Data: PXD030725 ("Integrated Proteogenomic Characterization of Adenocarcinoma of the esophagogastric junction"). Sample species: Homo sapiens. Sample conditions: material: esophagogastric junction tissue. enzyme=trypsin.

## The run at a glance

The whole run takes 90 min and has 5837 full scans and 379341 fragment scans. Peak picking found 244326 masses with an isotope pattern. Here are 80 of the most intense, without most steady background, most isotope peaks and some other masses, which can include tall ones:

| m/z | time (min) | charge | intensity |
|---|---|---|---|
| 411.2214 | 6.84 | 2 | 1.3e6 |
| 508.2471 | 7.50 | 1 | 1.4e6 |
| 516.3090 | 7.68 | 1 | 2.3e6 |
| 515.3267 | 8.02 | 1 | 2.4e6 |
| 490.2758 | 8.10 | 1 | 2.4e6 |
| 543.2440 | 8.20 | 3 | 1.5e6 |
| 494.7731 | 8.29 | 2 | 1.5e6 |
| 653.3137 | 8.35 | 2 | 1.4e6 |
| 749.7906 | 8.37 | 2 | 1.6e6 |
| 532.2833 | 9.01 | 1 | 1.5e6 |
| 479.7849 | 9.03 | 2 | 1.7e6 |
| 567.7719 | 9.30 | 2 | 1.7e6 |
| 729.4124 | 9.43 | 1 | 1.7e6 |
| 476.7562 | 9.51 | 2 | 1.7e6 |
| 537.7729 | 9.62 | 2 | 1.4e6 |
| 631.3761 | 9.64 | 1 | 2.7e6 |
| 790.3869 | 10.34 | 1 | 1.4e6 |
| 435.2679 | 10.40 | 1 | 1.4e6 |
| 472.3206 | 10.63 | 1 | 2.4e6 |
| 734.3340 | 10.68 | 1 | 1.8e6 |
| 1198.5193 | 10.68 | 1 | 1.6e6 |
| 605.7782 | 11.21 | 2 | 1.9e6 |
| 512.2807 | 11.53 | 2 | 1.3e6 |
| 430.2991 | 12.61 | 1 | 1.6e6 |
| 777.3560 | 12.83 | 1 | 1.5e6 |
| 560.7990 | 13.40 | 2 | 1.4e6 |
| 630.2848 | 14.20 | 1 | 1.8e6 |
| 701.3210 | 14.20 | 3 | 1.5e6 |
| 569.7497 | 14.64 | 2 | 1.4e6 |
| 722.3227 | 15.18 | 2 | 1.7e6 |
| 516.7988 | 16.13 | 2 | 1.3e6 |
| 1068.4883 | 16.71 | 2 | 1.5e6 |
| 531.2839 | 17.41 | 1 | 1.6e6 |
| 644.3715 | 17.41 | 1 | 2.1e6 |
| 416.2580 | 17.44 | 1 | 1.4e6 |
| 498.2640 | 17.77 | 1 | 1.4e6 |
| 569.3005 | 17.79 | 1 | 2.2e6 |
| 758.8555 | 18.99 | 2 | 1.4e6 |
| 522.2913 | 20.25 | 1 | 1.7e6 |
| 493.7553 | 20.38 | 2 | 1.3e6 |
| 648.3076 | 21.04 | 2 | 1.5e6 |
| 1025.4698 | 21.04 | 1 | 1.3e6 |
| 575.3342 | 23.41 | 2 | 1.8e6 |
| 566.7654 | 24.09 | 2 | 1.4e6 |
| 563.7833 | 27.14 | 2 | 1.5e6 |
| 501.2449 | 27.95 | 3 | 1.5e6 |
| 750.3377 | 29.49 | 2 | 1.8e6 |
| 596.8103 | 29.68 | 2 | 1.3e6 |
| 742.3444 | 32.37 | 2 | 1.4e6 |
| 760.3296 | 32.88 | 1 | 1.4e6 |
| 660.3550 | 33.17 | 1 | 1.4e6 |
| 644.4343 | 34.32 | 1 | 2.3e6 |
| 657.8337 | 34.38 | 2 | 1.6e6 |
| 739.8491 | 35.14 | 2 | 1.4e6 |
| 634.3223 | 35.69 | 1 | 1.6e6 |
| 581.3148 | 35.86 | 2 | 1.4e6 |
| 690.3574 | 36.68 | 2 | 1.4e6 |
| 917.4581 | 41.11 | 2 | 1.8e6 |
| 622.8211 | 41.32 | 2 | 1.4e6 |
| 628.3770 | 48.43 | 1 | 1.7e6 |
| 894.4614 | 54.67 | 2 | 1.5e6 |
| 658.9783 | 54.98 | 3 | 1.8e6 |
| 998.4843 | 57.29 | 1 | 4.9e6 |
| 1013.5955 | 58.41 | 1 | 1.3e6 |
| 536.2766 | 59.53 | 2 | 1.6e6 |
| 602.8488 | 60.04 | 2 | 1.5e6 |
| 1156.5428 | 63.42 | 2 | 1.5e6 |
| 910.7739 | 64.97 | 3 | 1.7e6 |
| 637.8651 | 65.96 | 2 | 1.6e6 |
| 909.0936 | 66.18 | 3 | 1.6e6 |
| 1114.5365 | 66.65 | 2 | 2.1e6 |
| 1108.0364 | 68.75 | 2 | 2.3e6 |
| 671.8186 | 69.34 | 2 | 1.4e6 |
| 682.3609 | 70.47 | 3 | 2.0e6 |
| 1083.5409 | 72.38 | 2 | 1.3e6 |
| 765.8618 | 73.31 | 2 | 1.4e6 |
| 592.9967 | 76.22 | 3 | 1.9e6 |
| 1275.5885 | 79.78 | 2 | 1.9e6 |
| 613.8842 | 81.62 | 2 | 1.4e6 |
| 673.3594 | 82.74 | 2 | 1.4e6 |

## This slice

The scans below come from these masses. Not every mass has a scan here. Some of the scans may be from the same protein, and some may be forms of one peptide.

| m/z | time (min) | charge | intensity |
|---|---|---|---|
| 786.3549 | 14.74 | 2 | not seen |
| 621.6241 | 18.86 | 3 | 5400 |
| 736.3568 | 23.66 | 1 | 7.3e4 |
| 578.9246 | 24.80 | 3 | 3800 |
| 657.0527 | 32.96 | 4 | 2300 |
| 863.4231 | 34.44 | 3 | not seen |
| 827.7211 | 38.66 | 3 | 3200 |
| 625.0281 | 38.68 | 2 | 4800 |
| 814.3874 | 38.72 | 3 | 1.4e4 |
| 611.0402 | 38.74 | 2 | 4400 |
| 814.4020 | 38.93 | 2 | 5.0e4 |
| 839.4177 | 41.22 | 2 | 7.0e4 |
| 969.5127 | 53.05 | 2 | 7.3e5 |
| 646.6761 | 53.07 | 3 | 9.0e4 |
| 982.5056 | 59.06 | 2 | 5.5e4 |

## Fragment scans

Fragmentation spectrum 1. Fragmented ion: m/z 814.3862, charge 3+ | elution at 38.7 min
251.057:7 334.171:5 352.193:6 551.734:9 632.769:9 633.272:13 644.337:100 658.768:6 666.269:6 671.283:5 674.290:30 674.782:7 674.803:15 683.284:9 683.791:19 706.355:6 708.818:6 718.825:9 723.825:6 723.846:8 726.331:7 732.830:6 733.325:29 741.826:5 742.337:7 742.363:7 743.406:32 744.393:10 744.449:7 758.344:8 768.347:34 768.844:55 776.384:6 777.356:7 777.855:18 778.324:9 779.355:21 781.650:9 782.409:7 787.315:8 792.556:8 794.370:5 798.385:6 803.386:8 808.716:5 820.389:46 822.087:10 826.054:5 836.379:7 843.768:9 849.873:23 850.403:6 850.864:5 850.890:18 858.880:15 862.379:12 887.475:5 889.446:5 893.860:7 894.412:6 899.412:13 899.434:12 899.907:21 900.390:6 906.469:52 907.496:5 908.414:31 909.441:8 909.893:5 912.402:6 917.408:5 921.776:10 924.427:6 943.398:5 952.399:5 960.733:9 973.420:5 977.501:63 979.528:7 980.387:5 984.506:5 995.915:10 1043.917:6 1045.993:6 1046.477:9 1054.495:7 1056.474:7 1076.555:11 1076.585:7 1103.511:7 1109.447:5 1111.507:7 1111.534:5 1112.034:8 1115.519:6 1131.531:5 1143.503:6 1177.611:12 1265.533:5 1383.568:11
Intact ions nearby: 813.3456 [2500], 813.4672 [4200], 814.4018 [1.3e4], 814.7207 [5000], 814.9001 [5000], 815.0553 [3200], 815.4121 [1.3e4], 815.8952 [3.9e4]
Proposed peptide: THIQD[Dehydrated]NHDGTYTVAYVPDVTGR
Probability: 0.20
Also possible: T[Dehydrated]HIQDNHDGTYTVAYVPDVTGR [0.10]; THIQDNHD[Dehydrated]GTYTVAYVPDVTGR [0.05]
Localization is not certain.
Annotation for the first candidate:
- y6, 644.34
- y9, 977.50
- b14^2 iso1, 768.84
- y8, 906.47
- b14^2, 768.35
- y7, 743.41
- b6-NH3, 674.29
- b15^2, 849.87
- b16^2 iso1, 899.91
- b16^2, 899.41
- b11^2 iso1, 633.27
- y11, 1177.61
- b12^2, 683.28
- b11^2, 632.77
- b19-NH3^2, 1046.48
- y10, 1076.59
- b12-NH3^2, 674.78
- b19-H2O^2, 1045.99
- b3, 352.19
- y17-NH3^2, 924.43
- b13-H2O^2, 723.83
- y15-H2O^2, 798.39
- b13^2, 732.83
- precursor-NH3^3, 808.72
- y8-NH3, 889.45
- b8, 943.40

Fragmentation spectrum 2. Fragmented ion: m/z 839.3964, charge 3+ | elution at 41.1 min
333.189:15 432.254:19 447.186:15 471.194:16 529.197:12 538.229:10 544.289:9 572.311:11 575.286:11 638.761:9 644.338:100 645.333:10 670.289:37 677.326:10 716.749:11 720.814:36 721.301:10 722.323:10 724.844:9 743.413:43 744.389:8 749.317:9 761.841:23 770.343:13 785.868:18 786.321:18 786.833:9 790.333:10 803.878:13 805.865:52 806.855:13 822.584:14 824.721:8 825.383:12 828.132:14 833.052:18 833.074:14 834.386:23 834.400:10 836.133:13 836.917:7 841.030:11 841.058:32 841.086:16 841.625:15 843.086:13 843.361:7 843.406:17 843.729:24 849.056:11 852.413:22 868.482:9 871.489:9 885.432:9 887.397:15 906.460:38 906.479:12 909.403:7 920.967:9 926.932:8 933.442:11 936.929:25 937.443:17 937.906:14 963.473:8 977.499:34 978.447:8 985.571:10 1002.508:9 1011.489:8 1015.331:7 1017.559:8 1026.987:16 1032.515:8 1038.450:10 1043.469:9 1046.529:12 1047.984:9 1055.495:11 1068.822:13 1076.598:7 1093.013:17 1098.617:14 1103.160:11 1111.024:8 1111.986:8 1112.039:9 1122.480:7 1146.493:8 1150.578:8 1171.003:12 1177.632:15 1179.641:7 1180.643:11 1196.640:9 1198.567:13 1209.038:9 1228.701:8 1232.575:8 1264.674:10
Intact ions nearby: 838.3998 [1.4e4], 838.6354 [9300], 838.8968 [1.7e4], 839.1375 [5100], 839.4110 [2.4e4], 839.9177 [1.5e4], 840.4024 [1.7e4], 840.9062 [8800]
Proposed peptide: [Carbamidomethyl]-THIQDNHDGTYTVAYVPDVTGR
Probability: 0.15
Also possible: TH[Carbamidomethyl]IQDNHDGTYTVAYVPDVTGR [0.15]
Localization is not certain.
Annotation for the first candidate:
- y6, 644.34
- b14^2, 805.87
- y7, 743.41
- y8, 906.46
- b11^2, 670.29
- b12^2, 720.81
- y9, 977.50
- b16^2, 936.93
- b13-NH3^2, 761.84
- y4, 432.25
- y11, 1177.63
- y3, 333.19
- b15^2, 887.40
- b13^2, 770.34
- b9^2, 538.23
- b6-NH3, 749.32
- y20^2, 1111.02

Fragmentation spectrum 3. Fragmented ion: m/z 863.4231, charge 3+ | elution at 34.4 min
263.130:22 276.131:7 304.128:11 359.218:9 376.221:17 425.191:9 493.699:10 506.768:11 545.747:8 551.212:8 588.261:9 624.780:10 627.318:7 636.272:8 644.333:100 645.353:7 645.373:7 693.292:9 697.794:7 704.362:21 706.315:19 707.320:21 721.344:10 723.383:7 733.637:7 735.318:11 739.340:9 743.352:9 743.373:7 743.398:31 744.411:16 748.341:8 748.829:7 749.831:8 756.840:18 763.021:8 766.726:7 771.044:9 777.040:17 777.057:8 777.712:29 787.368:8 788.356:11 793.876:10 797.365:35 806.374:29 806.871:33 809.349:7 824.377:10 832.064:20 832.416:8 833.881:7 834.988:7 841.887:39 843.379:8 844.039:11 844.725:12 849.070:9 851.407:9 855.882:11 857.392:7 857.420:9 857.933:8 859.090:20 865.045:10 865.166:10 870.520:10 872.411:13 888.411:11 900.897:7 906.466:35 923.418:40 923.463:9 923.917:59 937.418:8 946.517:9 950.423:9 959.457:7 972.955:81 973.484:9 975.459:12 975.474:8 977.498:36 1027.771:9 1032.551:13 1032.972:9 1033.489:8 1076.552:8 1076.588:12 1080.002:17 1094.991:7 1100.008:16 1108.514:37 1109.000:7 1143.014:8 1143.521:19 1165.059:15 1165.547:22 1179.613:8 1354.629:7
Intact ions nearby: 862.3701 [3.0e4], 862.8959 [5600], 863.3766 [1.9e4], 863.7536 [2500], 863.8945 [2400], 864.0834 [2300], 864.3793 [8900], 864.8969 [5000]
Proposed peptide: KTHIQDN[Deamidated]HDGTYTVAYVPDVTGR
Probability: 0.75
Also possible: KTHIQ[Deamidated]DNHDGTYTVAYVPDVTGR [0.10]
Localization is not certain.
Annotation for the first candidate:
- y6, 644.33
- b17^2, 972.96
- b16^2 iso1, 923.92
- b16^2, 923.42
- b15^2, 841.89
- y9, 977.50
- y8, 906.47
- b14-H2O^2, 797.37
- b14^2 iso1, 806.87
- y7, 743.40
- b14^2, 806.37
- b12^2, 706.32
- b13^2, 756.84
- b8, 975.46
- b11^2, 624.78
- precursor-H2O^3, 857.42
- b9^2, 545.75
- b6, 723.38
- b12-NH3^2, 697.79
- y6-NH3, 627.32

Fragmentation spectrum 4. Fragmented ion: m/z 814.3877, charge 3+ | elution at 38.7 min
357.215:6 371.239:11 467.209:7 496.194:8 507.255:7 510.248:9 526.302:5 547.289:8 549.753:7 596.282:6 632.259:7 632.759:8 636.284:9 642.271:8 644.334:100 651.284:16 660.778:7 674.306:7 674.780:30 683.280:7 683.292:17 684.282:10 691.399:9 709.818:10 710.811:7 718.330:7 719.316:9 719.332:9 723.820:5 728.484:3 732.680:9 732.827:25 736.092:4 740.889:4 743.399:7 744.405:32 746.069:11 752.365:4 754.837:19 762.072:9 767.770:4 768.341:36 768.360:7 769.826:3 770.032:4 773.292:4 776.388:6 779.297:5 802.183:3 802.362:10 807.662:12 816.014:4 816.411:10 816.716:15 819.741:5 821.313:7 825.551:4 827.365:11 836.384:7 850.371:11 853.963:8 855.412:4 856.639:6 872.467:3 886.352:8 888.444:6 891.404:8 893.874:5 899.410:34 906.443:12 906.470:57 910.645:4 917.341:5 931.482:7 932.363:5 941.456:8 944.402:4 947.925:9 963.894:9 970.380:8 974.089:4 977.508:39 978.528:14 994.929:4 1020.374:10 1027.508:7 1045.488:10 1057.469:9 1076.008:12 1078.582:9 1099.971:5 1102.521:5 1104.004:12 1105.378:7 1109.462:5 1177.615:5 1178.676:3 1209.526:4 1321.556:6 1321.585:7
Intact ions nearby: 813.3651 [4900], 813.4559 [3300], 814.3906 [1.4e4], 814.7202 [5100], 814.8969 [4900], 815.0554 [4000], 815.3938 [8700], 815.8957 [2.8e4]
Proposed peptide: THIQDNHDGT[Dehydrated]YTVAYVPDVTGR
Probability: 0.10
Also possible: THIQD[Dehydrated]NHDGTYTVAYVPDVTGR [0.10]; THIQDNHD[Dehydrated]GTYTVAYVPDVTGR [0.10]
Localization is not certain.
Annotation for the first candidate:
- y6, 644.33
- y8, 906.47
- y9, 977.51
- b14^2, 768.34
- b16^2, 899.41
- b12-NH3^2, 674.78
- b13^2, 732.83
- b12^2, 683.29
- y19^2, 1045.49
- b17^2, 947.93
- y5, 547.29
- b11^2, 632.76
- y7, 743.40
- y8-H2O, 888.44
- b13-H2O^2, 723.82
- y11, 1177.62
- y14^2, 740.89
- b8-NH3, 944.40

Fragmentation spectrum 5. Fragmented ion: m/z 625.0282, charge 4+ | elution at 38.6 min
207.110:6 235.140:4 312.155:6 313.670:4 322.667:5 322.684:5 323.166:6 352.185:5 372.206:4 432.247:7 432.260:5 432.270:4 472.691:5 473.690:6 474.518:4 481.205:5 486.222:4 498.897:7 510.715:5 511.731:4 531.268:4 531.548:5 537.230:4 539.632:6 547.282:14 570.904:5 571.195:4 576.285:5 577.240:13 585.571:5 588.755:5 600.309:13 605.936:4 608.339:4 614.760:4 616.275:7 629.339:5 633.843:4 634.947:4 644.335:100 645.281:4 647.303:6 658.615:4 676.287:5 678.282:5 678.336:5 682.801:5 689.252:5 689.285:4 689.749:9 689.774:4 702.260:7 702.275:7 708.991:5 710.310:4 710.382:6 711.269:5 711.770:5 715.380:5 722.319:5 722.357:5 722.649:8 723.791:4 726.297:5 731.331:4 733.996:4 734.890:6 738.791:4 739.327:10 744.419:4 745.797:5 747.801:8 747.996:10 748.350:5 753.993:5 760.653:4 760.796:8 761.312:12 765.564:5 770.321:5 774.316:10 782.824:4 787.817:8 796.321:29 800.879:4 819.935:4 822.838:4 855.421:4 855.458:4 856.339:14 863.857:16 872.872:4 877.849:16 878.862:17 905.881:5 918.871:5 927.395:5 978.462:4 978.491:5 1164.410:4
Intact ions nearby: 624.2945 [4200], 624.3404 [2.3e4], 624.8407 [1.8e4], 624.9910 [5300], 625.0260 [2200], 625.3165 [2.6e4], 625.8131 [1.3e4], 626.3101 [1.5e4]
Proposed peptide: no confident match

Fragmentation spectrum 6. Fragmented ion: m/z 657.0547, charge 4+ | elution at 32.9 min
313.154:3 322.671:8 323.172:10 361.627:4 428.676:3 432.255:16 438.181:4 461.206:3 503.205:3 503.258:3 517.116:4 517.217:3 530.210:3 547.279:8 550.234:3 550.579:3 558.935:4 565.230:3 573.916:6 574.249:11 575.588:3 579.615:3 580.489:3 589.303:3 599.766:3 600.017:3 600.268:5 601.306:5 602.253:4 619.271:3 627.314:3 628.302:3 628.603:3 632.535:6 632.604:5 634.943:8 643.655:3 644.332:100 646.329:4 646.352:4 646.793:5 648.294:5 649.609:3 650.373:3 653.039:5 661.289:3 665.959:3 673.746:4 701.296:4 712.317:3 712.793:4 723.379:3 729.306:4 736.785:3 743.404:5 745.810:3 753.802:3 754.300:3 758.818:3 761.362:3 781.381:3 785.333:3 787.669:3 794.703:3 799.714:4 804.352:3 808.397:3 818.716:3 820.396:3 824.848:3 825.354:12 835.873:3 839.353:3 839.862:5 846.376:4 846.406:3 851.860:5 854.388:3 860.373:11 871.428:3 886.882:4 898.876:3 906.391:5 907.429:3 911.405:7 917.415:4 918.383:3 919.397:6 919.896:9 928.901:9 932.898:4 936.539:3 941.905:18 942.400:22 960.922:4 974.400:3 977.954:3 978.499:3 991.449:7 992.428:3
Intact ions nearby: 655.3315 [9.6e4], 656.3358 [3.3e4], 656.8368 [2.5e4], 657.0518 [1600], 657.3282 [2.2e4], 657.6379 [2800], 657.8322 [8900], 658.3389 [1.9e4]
Proposed peptide: KTHIQDNHDGTYTVAYVPDVTGR, carrying a potassium ion in place of a proton (+37.956 Da) at an undetermined site
Probability: 0.40
Annotation:
- y6, 644.33
- b16^2 iso1, 942.40
- b16^2, 941.91
- y4, 432.26
- b15^2, 860.37
- b15^3 iso1, 574.25
- y6^2, 322.67
- y17^3, 634.94
- y5, 547.28
- b17^2, 991.45
- b15^3, 573.92
- b15-NH3^2, 851.86
- y21^4 iso2, 600.27
- y7, 743.40
- b16-H2O^2, 932.90
- b14^2, 824.85
- y21^4 iso1, 600.02
- y6-NH3, 627.31
- b14^3, 550.23
- b17^3, 661.29
- y21^4, 599.77
- y11^2, 589.30
- b13^3, 517.22
- b6, 723.38
- b7-NH3, 820.40

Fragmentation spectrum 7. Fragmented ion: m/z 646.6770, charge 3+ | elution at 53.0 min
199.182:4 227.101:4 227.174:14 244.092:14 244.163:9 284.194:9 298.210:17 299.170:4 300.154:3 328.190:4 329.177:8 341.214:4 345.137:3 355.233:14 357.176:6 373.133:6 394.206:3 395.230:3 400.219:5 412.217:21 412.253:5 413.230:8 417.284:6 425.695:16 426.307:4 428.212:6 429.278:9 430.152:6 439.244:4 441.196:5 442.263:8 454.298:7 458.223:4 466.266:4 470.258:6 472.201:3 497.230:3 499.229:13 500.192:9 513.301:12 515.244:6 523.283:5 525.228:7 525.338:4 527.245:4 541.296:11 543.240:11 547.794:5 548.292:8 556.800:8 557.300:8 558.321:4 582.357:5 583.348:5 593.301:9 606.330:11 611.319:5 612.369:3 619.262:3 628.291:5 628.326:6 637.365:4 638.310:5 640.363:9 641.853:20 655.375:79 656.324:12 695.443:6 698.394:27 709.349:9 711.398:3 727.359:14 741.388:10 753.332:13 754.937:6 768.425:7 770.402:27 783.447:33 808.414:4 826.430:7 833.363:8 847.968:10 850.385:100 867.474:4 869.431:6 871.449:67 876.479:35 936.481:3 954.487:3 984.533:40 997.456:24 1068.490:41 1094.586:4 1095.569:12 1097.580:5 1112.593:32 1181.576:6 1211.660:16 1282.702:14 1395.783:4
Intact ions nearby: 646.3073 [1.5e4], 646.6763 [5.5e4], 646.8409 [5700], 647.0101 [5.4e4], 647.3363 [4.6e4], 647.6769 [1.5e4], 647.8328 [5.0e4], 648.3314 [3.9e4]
Proposed peptide: DAGEGLLAVQITDPEGKPK
Probability: 0.99
Annotation:
- y6, 655.38
- y8, 871.45
- y9, 984.53
- y17^2, 876.48
- y15^2, 783.45
- y10, 1112.59
- y7, 770.40
- y13^2, 698.39
- internal PEGK, 412.22
- y12^2, 641.85
- internal LLA, 298.21
- y11, 1211.66
- b3, 244.09
- internal LL, 227.17
- y12, 1282.70
- b8, 727.36
- y3-NH3, 355.23
- y10-NH3, 1095.57
- b7, 656.32
- y5-NH3, 541.30
- y11^2, 606.33
- b6, 543.24
- y16^2, 847.97
- b8-H2O, 709.35
- internal GLL, 284.19
- y4, 429.28
- y2, 244.16
- internal VQIT, 442.26
- y10^2 iso1, 557.30
- y10^2, 556.80
- b6-H2O, 525.23
- b9, 826.43
- b4, 373.13
- y14^2, 754.94
- a6, 515.24
- a7, 628.33
- b5, 430.15
- internal GEGL, 357.18
- y10-H2O^2, 547.79
- b7-H2O, 638.31
- y4-NH3, 412.25
- y17-H2O^2, 867.47
- y6^2, 328.19
- y10-H2O, 1094.59
- y6-H2O, 637.37
- internal PE, 227.10
- b9-H2O, 808.41
- y5, 558.32
- internal QITD, 458.22
- internal AVQ, 299.17
- y13, 1395.78
- internal LL-CO, 199.18
- b10, 954.49
- a4, 345.14
- b10-H2O, 936.48
- internal EGL, 300.15

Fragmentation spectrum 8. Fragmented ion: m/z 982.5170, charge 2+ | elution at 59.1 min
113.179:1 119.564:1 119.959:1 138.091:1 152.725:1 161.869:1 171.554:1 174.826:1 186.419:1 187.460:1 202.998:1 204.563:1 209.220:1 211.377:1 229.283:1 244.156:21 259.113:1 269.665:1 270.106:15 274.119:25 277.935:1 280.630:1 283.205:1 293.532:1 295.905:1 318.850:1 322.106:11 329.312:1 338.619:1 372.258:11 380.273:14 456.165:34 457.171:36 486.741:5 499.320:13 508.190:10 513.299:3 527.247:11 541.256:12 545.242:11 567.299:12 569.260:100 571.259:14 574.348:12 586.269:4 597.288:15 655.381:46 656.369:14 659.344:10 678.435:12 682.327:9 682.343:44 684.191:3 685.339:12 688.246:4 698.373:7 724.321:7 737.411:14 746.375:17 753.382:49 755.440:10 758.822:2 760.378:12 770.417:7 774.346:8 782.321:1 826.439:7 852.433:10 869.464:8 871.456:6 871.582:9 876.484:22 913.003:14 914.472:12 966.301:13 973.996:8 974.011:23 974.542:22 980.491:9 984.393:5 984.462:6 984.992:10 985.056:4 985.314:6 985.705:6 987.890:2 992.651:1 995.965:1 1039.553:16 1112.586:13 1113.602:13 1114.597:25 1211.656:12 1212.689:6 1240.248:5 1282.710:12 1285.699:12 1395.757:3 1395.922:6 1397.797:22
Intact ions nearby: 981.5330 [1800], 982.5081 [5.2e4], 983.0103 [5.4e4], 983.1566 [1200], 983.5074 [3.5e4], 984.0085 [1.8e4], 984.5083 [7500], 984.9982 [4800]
Against scan 7, this peptide measures about 26.01 Da heavier. The peaks in common include that scan's y6, y7, y8, y10, y11, y12, y13 and y17^2. Moved by the same mass: scan 7's b3 to 270.11, b5 to 456.17, b6 to 569.26, b7 to 682.34, b8 to 753.38.
Proposed peptide: [Delta:H(2)C(2)]-DAGEGLLAVQITDPEGKPK
Probability: 0.90
Annotation:
- b6, 569.26
- b8, 753.38
- y6, 655.38
- b7, 682.34
- b5, 456.17
- precursor-NH3^2, 974.01
- y17^2, 876.48
- b3, 270.11
- y10, 1112.59
- y11, 1211.66
- y12, 1282.71
- y3, 372.26
- b9, 852.43
- b10, 980.49
- y7, 770.42
- y8, 871.46
- y13, 1395.76

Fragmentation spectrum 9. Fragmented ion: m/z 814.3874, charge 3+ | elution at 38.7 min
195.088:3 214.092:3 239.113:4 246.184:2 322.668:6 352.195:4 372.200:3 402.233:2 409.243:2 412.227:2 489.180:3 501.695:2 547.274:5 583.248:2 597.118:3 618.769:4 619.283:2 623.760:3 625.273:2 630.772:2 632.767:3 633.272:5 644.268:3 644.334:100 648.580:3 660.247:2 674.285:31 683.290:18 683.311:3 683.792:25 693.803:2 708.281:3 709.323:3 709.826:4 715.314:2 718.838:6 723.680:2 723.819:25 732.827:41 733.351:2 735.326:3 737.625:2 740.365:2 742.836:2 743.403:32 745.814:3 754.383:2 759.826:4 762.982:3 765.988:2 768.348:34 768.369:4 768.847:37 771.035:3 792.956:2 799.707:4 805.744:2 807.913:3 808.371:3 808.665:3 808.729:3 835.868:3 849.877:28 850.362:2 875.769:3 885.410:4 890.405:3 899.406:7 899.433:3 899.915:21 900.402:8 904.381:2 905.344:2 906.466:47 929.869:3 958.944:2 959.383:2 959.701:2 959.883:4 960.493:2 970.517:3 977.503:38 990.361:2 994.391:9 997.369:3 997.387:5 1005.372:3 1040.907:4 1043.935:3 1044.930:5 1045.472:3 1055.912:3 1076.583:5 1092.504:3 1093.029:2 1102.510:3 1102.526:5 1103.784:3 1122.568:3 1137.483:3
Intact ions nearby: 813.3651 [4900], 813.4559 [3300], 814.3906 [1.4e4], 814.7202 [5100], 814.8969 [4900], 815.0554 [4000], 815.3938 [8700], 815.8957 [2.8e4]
Proposed peptide: THIQDNHDGT[Dehydrated]YTVAYVPDVTGR
Probability: 0.15
Also possible: THIQDNHD[Dehydrated]GTYTVAYVPDVTGR [0.15]
Localization is not certain.
Annotation for the first candidate:
- y6, 644.33
- y8, 906.47
- b13^2, 732.83
- y9, 977.50
- b14^2 iso1, 768.85
- b14^2, 768.35
- y7, 743.40
- b12-H2O^2, 674.29
- b15^2, 849.88
- b12^2 iso1, 683.79
- b13-H2O^2, 723.82
- b12^2, 683.29
- b16^2, 899.41
- y6^2, 322.67
- y10, 1076.58
- y5, 547.27
- b14-NH3^2, 759.83
- b3, 352.20
- b2, 239.11
- precursor-H2O^3, 808.37
- b16-H2O^2, 890.41
- b11^2, 632.77
- b11-H2O^2, 623.76
- b6, 709.32
- y19^2, 1045.47
- y7^2, 372.20
- y20-H2O^2, 1093.03

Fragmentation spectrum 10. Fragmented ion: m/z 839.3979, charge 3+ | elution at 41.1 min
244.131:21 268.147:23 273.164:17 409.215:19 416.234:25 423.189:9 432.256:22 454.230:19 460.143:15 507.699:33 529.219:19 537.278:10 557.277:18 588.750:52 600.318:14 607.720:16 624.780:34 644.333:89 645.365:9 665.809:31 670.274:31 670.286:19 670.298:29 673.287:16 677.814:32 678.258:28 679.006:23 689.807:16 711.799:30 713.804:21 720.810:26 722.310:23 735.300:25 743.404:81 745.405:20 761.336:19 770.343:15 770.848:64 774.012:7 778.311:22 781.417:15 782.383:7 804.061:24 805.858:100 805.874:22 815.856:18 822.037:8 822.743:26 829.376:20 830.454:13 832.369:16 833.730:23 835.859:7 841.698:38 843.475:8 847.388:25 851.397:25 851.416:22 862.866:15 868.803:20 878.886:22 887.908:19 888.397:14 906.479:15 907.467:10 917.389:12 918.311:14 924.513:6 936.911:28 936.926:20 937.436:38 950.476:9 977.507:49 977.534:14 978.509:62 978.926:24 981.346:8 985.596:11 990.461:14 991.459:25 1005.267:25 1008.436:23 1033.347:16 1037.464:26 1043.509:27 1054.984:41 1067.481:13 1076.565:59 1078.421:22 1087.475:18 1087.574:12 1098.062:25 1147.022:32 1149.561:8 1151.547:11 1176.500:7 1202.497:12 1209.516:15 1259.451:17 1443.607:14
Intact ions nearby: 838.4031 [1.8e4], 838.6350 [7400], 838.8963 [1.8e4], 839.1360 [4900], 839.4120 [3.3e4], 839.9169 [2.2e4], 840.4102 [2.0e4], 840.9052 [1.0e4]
Proposed peptide: [Carbamidomethyl]-THIQDNHDGTYTVAYVPDVTGR
Probability: 0.25
Also possible: TH[Carbamidomethyl]IQDNHDGTYTVAYVPDVTGR [0.10]
Localization is not certain.
Annotation for the first candidate:
- b14^2, 805.86
- y6, 644.33
- y7, 743.40
- y10, 1076.57
- b10^2, 588.75
- y9, 977.51
- b16^2 iso1, 937.44
- b12-H2O^2, 711.80
- b12^2, 720.81
- precursor-NH3^3, 833.73
- b15-NH3^2, 878.89
- y4, 432.26
- b16^2, 936.93
- b13-H2O^2, 761.34
- b11^2, 670.29
- b3, 409.22
- b9-H2O^2, 529.22
- b13^2, 770.34
- y8, 906.48
- y18^2, 990.46
- b4, 537.28
- internal GTYT, 423.19
- b10, 1176.50

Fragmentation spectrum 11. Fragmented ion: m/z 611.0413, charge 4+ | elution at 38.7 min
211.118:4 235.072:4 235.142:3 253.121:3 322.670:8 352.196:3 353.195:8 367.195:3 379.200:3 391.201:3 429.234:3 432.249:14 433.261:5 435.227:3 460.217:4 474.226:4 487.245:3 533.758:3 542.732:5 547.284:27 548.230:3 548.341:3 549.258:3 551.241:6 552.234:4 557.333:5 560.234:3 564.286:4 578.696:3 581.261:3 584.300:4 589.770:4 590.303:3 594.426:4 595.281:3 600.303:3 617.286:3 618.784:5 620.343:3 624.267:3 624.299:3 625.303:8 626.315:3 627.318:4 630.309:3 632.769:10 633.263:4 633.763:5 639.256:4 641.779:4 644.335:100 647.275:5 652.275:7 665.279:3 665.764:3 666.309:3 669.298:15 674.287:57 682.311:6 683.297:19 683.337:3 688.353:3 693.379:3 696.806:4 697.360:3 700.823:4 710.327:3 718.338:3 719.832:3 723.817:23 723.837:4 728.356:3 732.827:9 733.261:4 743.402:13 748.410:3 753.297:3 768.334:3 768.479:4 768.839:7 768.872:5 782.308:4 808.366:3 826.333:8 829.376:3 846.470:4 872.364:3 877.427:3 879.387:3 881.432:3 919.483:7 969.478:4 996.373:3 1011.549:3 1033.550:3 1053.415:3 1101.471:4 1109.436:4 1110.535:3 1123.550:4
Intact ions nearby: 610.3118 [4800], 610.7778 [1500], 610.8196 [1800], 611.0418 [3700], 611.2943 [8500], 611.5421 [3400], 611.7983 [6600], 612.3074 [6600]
Proposed peptide: no reliable match

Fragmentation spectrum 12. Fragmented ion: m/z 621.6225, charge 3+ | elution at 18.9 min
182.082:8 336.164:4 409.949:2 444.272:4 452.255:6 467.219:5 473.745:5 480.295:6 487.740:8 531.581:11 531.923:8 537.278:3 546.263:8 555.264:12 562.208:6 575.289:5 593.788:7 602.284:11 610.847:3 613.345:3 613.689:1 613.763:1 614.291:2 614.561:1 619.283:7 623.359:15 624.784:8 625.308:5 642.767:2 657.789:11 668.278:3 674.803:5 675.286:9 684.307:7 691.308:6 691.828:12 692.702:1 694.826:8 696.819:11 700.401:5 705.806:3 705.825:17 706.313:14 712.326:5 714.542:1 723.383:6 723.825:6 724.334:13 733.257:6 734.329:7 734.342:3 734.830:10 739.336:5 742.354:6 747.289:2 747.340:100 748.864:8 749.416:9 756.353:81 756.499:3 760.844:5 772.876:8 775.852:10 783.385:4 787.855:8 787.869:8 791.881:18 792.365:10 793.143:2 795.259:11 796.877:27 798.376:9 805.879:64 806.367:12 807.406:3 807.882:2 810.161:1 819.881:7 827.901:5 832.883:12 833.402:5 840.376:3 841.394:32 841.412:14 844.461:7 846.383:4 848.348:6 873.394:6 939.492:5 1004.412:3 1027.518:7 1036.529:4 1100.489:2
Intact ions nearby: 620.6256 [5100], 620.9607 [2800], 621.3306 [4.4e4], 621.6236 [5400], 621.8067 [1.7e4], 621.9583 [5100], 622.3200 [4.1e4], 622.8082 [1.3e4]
Proposed peptide: KTHIQDNHDGTYTVAY
Probability: 0.75
Annotation:
- b13-H2O^2, 747.34
- b13^2, 756.35
- b14^2, 805.88
- b15^2, 841.39
- b14-H2O^2, 796.88
- b12^2, 705.83
- b15-NH3^2, 832.88
- b12-H2O^2, 696.82
- y1, 182.08
- b8^2, 487.74
- b6, 723.38
- b4, 480.30

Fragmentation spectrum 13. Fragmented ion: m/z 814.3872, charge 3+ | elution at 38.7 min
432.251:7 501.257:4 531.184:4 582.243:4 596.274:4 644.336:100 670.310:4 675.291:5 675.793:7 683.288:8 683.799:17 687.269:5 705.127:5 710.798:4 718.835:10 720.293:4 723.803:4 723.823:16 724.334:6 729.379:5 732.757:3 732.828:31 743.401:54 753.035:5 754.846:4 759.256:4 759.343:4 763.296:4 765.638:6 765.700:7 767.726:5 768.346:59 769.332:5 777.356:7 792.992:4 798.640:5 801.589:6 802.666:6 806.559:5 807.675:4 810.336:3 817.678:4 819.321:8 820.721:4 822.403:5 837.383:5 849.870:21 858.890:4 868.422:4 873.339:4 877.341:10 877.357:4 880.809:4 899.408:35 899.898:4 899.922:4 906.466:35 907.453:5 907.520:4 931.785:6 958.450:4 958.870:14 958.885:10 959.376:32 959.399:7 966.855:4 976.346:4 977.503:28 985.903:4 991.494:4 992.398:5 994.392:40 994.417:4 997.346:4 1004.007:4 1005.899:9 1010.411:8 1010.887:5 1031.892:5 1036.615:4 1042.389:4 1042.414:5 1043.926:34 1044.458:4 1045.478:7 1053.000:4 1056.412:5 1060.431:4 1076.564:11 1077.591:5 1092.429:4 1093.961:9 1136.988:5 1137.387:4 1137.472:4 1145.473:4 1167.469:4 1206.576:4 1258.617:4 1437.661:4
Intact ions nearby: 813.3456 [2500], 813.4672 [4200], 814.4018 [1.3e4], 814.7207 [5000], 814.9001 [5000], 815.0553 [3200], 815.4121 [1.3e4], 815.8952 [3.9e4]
Proposed peptide: THIQDNHDGT[Dehydrated]YTVAYVPDVTGR
Probability: 0.10
Also possible: THIQDNHDGTYT[Dehydrated]VAYVPDVTGR [0.10]; THIQD[Dehydrated]NHDGTYTVAYVPDVTGR [0.10]; THIQDNHD[Dehydrated]GTYTVAYVPDVTGR [0.10]
Localization is not certain.
Annotation for the first candidate:
- y6, 644.34
- b14^2, 768.35
- y7, 743.40
- y8, 906.47
- b16^2, 899.41
- b13^2, 732.83
- y9, 977.50
- b15^2, 849.87
- b13-H2O^2, 723.82
- y10, 1076.56
- b12^2, 683.29
- y4, 432.25
- y19^2, 1045.48
- b14-H2O^2, 759.34

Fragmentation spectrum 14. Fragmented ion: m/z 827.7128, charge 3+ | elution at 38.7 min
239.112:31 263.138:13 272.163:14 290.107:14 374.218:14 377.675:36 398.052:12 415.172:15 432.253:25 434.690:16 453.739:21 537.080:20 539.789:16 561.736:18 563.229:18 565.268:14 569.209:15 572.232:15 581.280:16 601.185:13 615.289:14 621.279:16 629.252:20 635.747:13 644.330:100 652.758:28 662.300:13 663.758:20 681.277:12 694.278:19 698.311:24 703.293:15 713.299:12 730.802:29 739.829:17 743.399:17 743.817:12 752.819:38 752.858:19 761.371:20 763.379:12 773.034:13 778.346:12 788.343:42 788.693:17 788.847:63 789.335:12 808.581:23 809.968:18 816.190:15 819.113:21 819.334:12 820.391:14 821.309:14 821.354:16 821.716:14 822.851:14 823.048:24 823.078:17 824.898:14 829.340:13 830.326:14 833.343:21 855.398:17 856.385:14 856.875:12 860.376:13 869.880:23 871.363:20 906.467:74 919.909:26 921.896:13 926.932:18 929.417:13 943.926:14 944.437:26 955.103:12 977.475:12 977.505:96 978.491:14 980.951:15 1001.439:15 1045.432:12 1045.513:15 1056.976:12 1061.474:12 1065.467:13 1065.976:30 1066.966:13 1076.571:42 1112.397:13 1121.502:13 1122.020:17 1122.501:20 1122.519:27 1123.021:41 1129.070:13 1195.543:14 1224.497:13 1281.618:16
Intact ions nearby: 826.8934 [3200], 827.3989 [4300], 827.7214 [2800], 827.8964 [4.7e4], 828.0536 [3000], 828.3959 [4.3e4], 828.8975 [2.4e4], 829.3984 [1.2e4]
Proposed peptide: THIQDNHDGTYTVAYVPDVTGR with a sodium ion in place of a proton (+21.982 Da) (unlocalised)
Probability: 0.90
Annotation:
- y6, 644.33
- y9, 977.51
- y8, 906.47
- b14^2 iso1, 788.85
- y10, 1076.57
- b14^2, 788.34
- y20^2 iso2, 1123.02
- b13^2, 752.82
- b2, 239.11
- b19-H2O^2, 1065.98
- b11^2, 652.76
- y20^2 iso1, 1122.52
- y4, 432.25
- b15^2, 869.88
- y8^2, 453.74
- b12-H2O^2, 694.28
- y7, 743.40
- y20^2, 1122.02
- b12^2, 703.29
- y18^2, 1001.44
- b7-NH3^2, 415.17
- precursor-H2O^3, 821.72
- y17^2, 943.93
- b7-NH3, 829.34
- y19^2, 1065.47
- b13-H2O^2, 743.82
- y19-NH3^2, 1056.98

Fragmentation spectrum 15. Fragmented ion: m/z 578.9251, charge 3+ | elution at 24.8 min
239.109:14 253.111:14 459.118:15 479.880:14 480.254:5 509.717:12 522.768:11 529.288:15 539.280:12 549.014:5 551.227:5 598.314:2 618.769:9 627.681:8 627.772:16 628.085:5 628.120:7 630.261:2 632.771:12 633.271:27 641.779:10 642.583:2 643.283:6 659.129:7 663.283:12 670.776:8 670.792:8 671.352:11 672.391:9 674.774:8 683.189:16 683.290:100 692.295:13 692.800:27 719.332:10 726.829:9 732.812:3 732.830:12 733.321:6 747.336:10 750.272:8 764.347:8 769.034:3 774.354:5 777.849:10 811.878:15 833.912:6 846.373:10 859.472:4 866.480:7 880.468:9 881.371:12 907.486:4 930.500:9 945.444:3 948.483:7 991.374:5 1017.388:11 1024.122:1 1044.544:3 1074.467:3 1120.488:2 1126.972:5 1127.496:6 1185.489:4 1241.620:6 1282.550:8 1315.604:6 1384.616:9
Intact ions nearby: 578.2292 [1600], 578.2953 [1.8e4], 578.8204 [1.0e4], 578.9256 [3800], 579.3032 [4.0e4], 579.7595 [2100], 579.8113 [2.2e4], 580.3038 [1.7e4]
Proposed peptide: THIQDNHDGTYTVAY
Probability: 0.98
Annotation:
- b12-H2O^2, 683.29
- b11-NH3^2, 633.27
- b2, 239.11
- b12^2, 692.30
- b9^2, 509.72
- b13-H2O^2, 732.83
- b11-H2O^2, 632.77
- b7, 846.37
- b11^2, 641.78
- b11, 1282.55
- b13-NH3^2, 733.32
- b10-H2O^2, 551.23
- b4, 480.25
- y7, 774.35

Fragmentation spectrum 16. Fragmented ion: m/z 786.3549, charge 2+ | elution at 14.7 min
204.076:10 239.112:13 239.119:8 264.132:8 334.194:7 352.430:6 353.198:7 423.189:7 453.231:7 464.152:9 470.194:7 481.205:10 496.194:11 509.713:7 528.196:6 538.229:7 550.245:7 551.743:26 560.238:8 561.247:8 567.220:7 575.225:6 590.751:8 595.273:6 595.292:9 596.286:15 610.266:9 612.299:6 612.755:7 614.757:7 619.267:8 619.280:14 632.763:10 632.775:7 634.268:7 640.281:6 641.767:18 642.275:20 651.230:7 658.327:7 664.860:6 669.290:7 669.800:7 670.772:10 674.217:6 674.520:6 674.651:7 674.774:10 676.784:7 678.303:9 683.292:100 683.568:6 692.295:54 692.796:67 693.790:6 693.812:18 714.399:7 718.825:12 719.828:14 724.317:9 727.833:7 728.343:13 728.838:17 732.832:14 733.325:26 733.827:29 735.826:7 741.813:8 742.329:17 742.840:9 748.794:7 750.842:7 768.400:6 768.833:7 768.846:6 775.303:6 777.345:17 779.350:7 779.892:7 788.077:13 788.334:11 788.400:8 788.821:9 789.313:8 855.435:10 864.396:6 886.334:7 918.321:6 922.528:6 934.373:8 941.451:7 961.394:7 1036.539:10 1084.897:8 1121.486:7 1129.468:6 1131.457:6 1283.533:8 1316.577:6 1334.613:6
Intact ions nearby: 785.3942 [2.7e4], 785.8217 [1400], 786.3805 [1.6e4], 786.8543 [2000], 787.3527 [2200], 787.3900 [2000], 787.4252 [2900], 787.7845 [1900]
Relative to scan 15, this peptide measures about 163.06 Da lighter. Recurring here: that scan's b2, b9^2, b11^2 and b12^2.
Proposed peptide: THIQDNHDGTYTVA
Probability: 0.99
Annotation:
- b12-H2O^2, 683.29
- b12^2 iso1, 692.80
- b12^2, 692.30
- b13-NH3^2 iso1, 733.83
- b13-NH3^2, 733.33
- b11^2 iso1, 642.28
- b11^2, 641.77
- precursor-H2O^2, 777.35
- b13-H2O^2, 732.83
- b2, 239.11
- b8^2, 481.21
- b10^2, 560.24
- b13^2, 741.81
- y8-H2O^2, 423.19
- b9^2, 509.71
- b11-H2O^2, 632.78
- y13^2, 735.83
- b8, 961.39
- y4, 453.23
- b5, 595.27
- y12-NH3, 1316.58

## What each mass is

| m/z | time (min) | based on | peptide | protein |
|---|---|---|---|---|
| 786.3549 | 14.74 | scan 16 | THIQDNHDGTYTVA | FLNA |
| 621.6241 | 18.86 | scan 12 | KTHIQDNHDGTYTVAY (uncertain) | FLNA, if the peptide is right |
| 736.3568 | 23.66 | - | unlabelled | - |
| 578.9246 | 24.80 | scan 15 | THIQDNHDGTYTVAY | FLNA |
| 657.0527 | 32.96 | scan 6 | KTHIQDNHDGTYTVAYVPDVTGR, carrying a potassium ion in place of a proton (+37.956 Da) at an undetermined site (only a guess) | FLNA, if the peptide is right |
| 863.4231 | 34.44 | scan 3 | KTHIQDN[Deamidated]HDGTYTVAYVPDVTGR (site uncertain) | FLNA |
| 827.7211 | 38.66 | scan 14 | THIQDNHDGTYTVAYVPDVTGR and a sodium ion in place of a proton (+21.982 Da), position not fixed by the fragments | FLNA |
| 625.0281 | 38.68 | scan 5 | unlabelled | - |
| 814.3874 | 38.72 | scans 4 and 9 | THIQDNHDGT[Dehydrated]YTVAYVPDVTGR (only a guess) | FLNA, if the peptide is right |
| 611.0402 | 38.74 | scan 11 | unlabelled | - |
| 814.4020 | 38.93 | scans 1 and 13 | THIQD[Dehydrated]NHDGTYTVAYVPDVTGR (only a guess) | FLNA, if the peptide is right |
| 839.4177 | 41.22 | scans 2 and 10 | [Carbamidomethyl]-THIQDNHDGTYTVAYVPDVTGR (only a guess) | FLNA, if the peptide is right |
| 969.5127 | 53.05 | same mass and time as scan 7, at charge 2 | DAGEGLLAVQITDPEGKPK | FLNA |
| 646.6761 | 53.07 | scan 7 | DAGEGLLAVQITDPEGKPK | FLNA |
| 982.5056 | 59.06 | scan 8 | [Delta:H(2)C(2)]-DAGEGLLAVQITDPEGKPK | FLNA |

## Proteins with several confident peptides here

- Scans 3, 7, 8, 14, 15 and 16: 5 peptides of Filamin-A (FLNA, P21333). These scans cover residues 1574-1615 of its 2647 residues. Scans 1, 2, 4, 6, 9, 10, 12 and 13 may belong here too.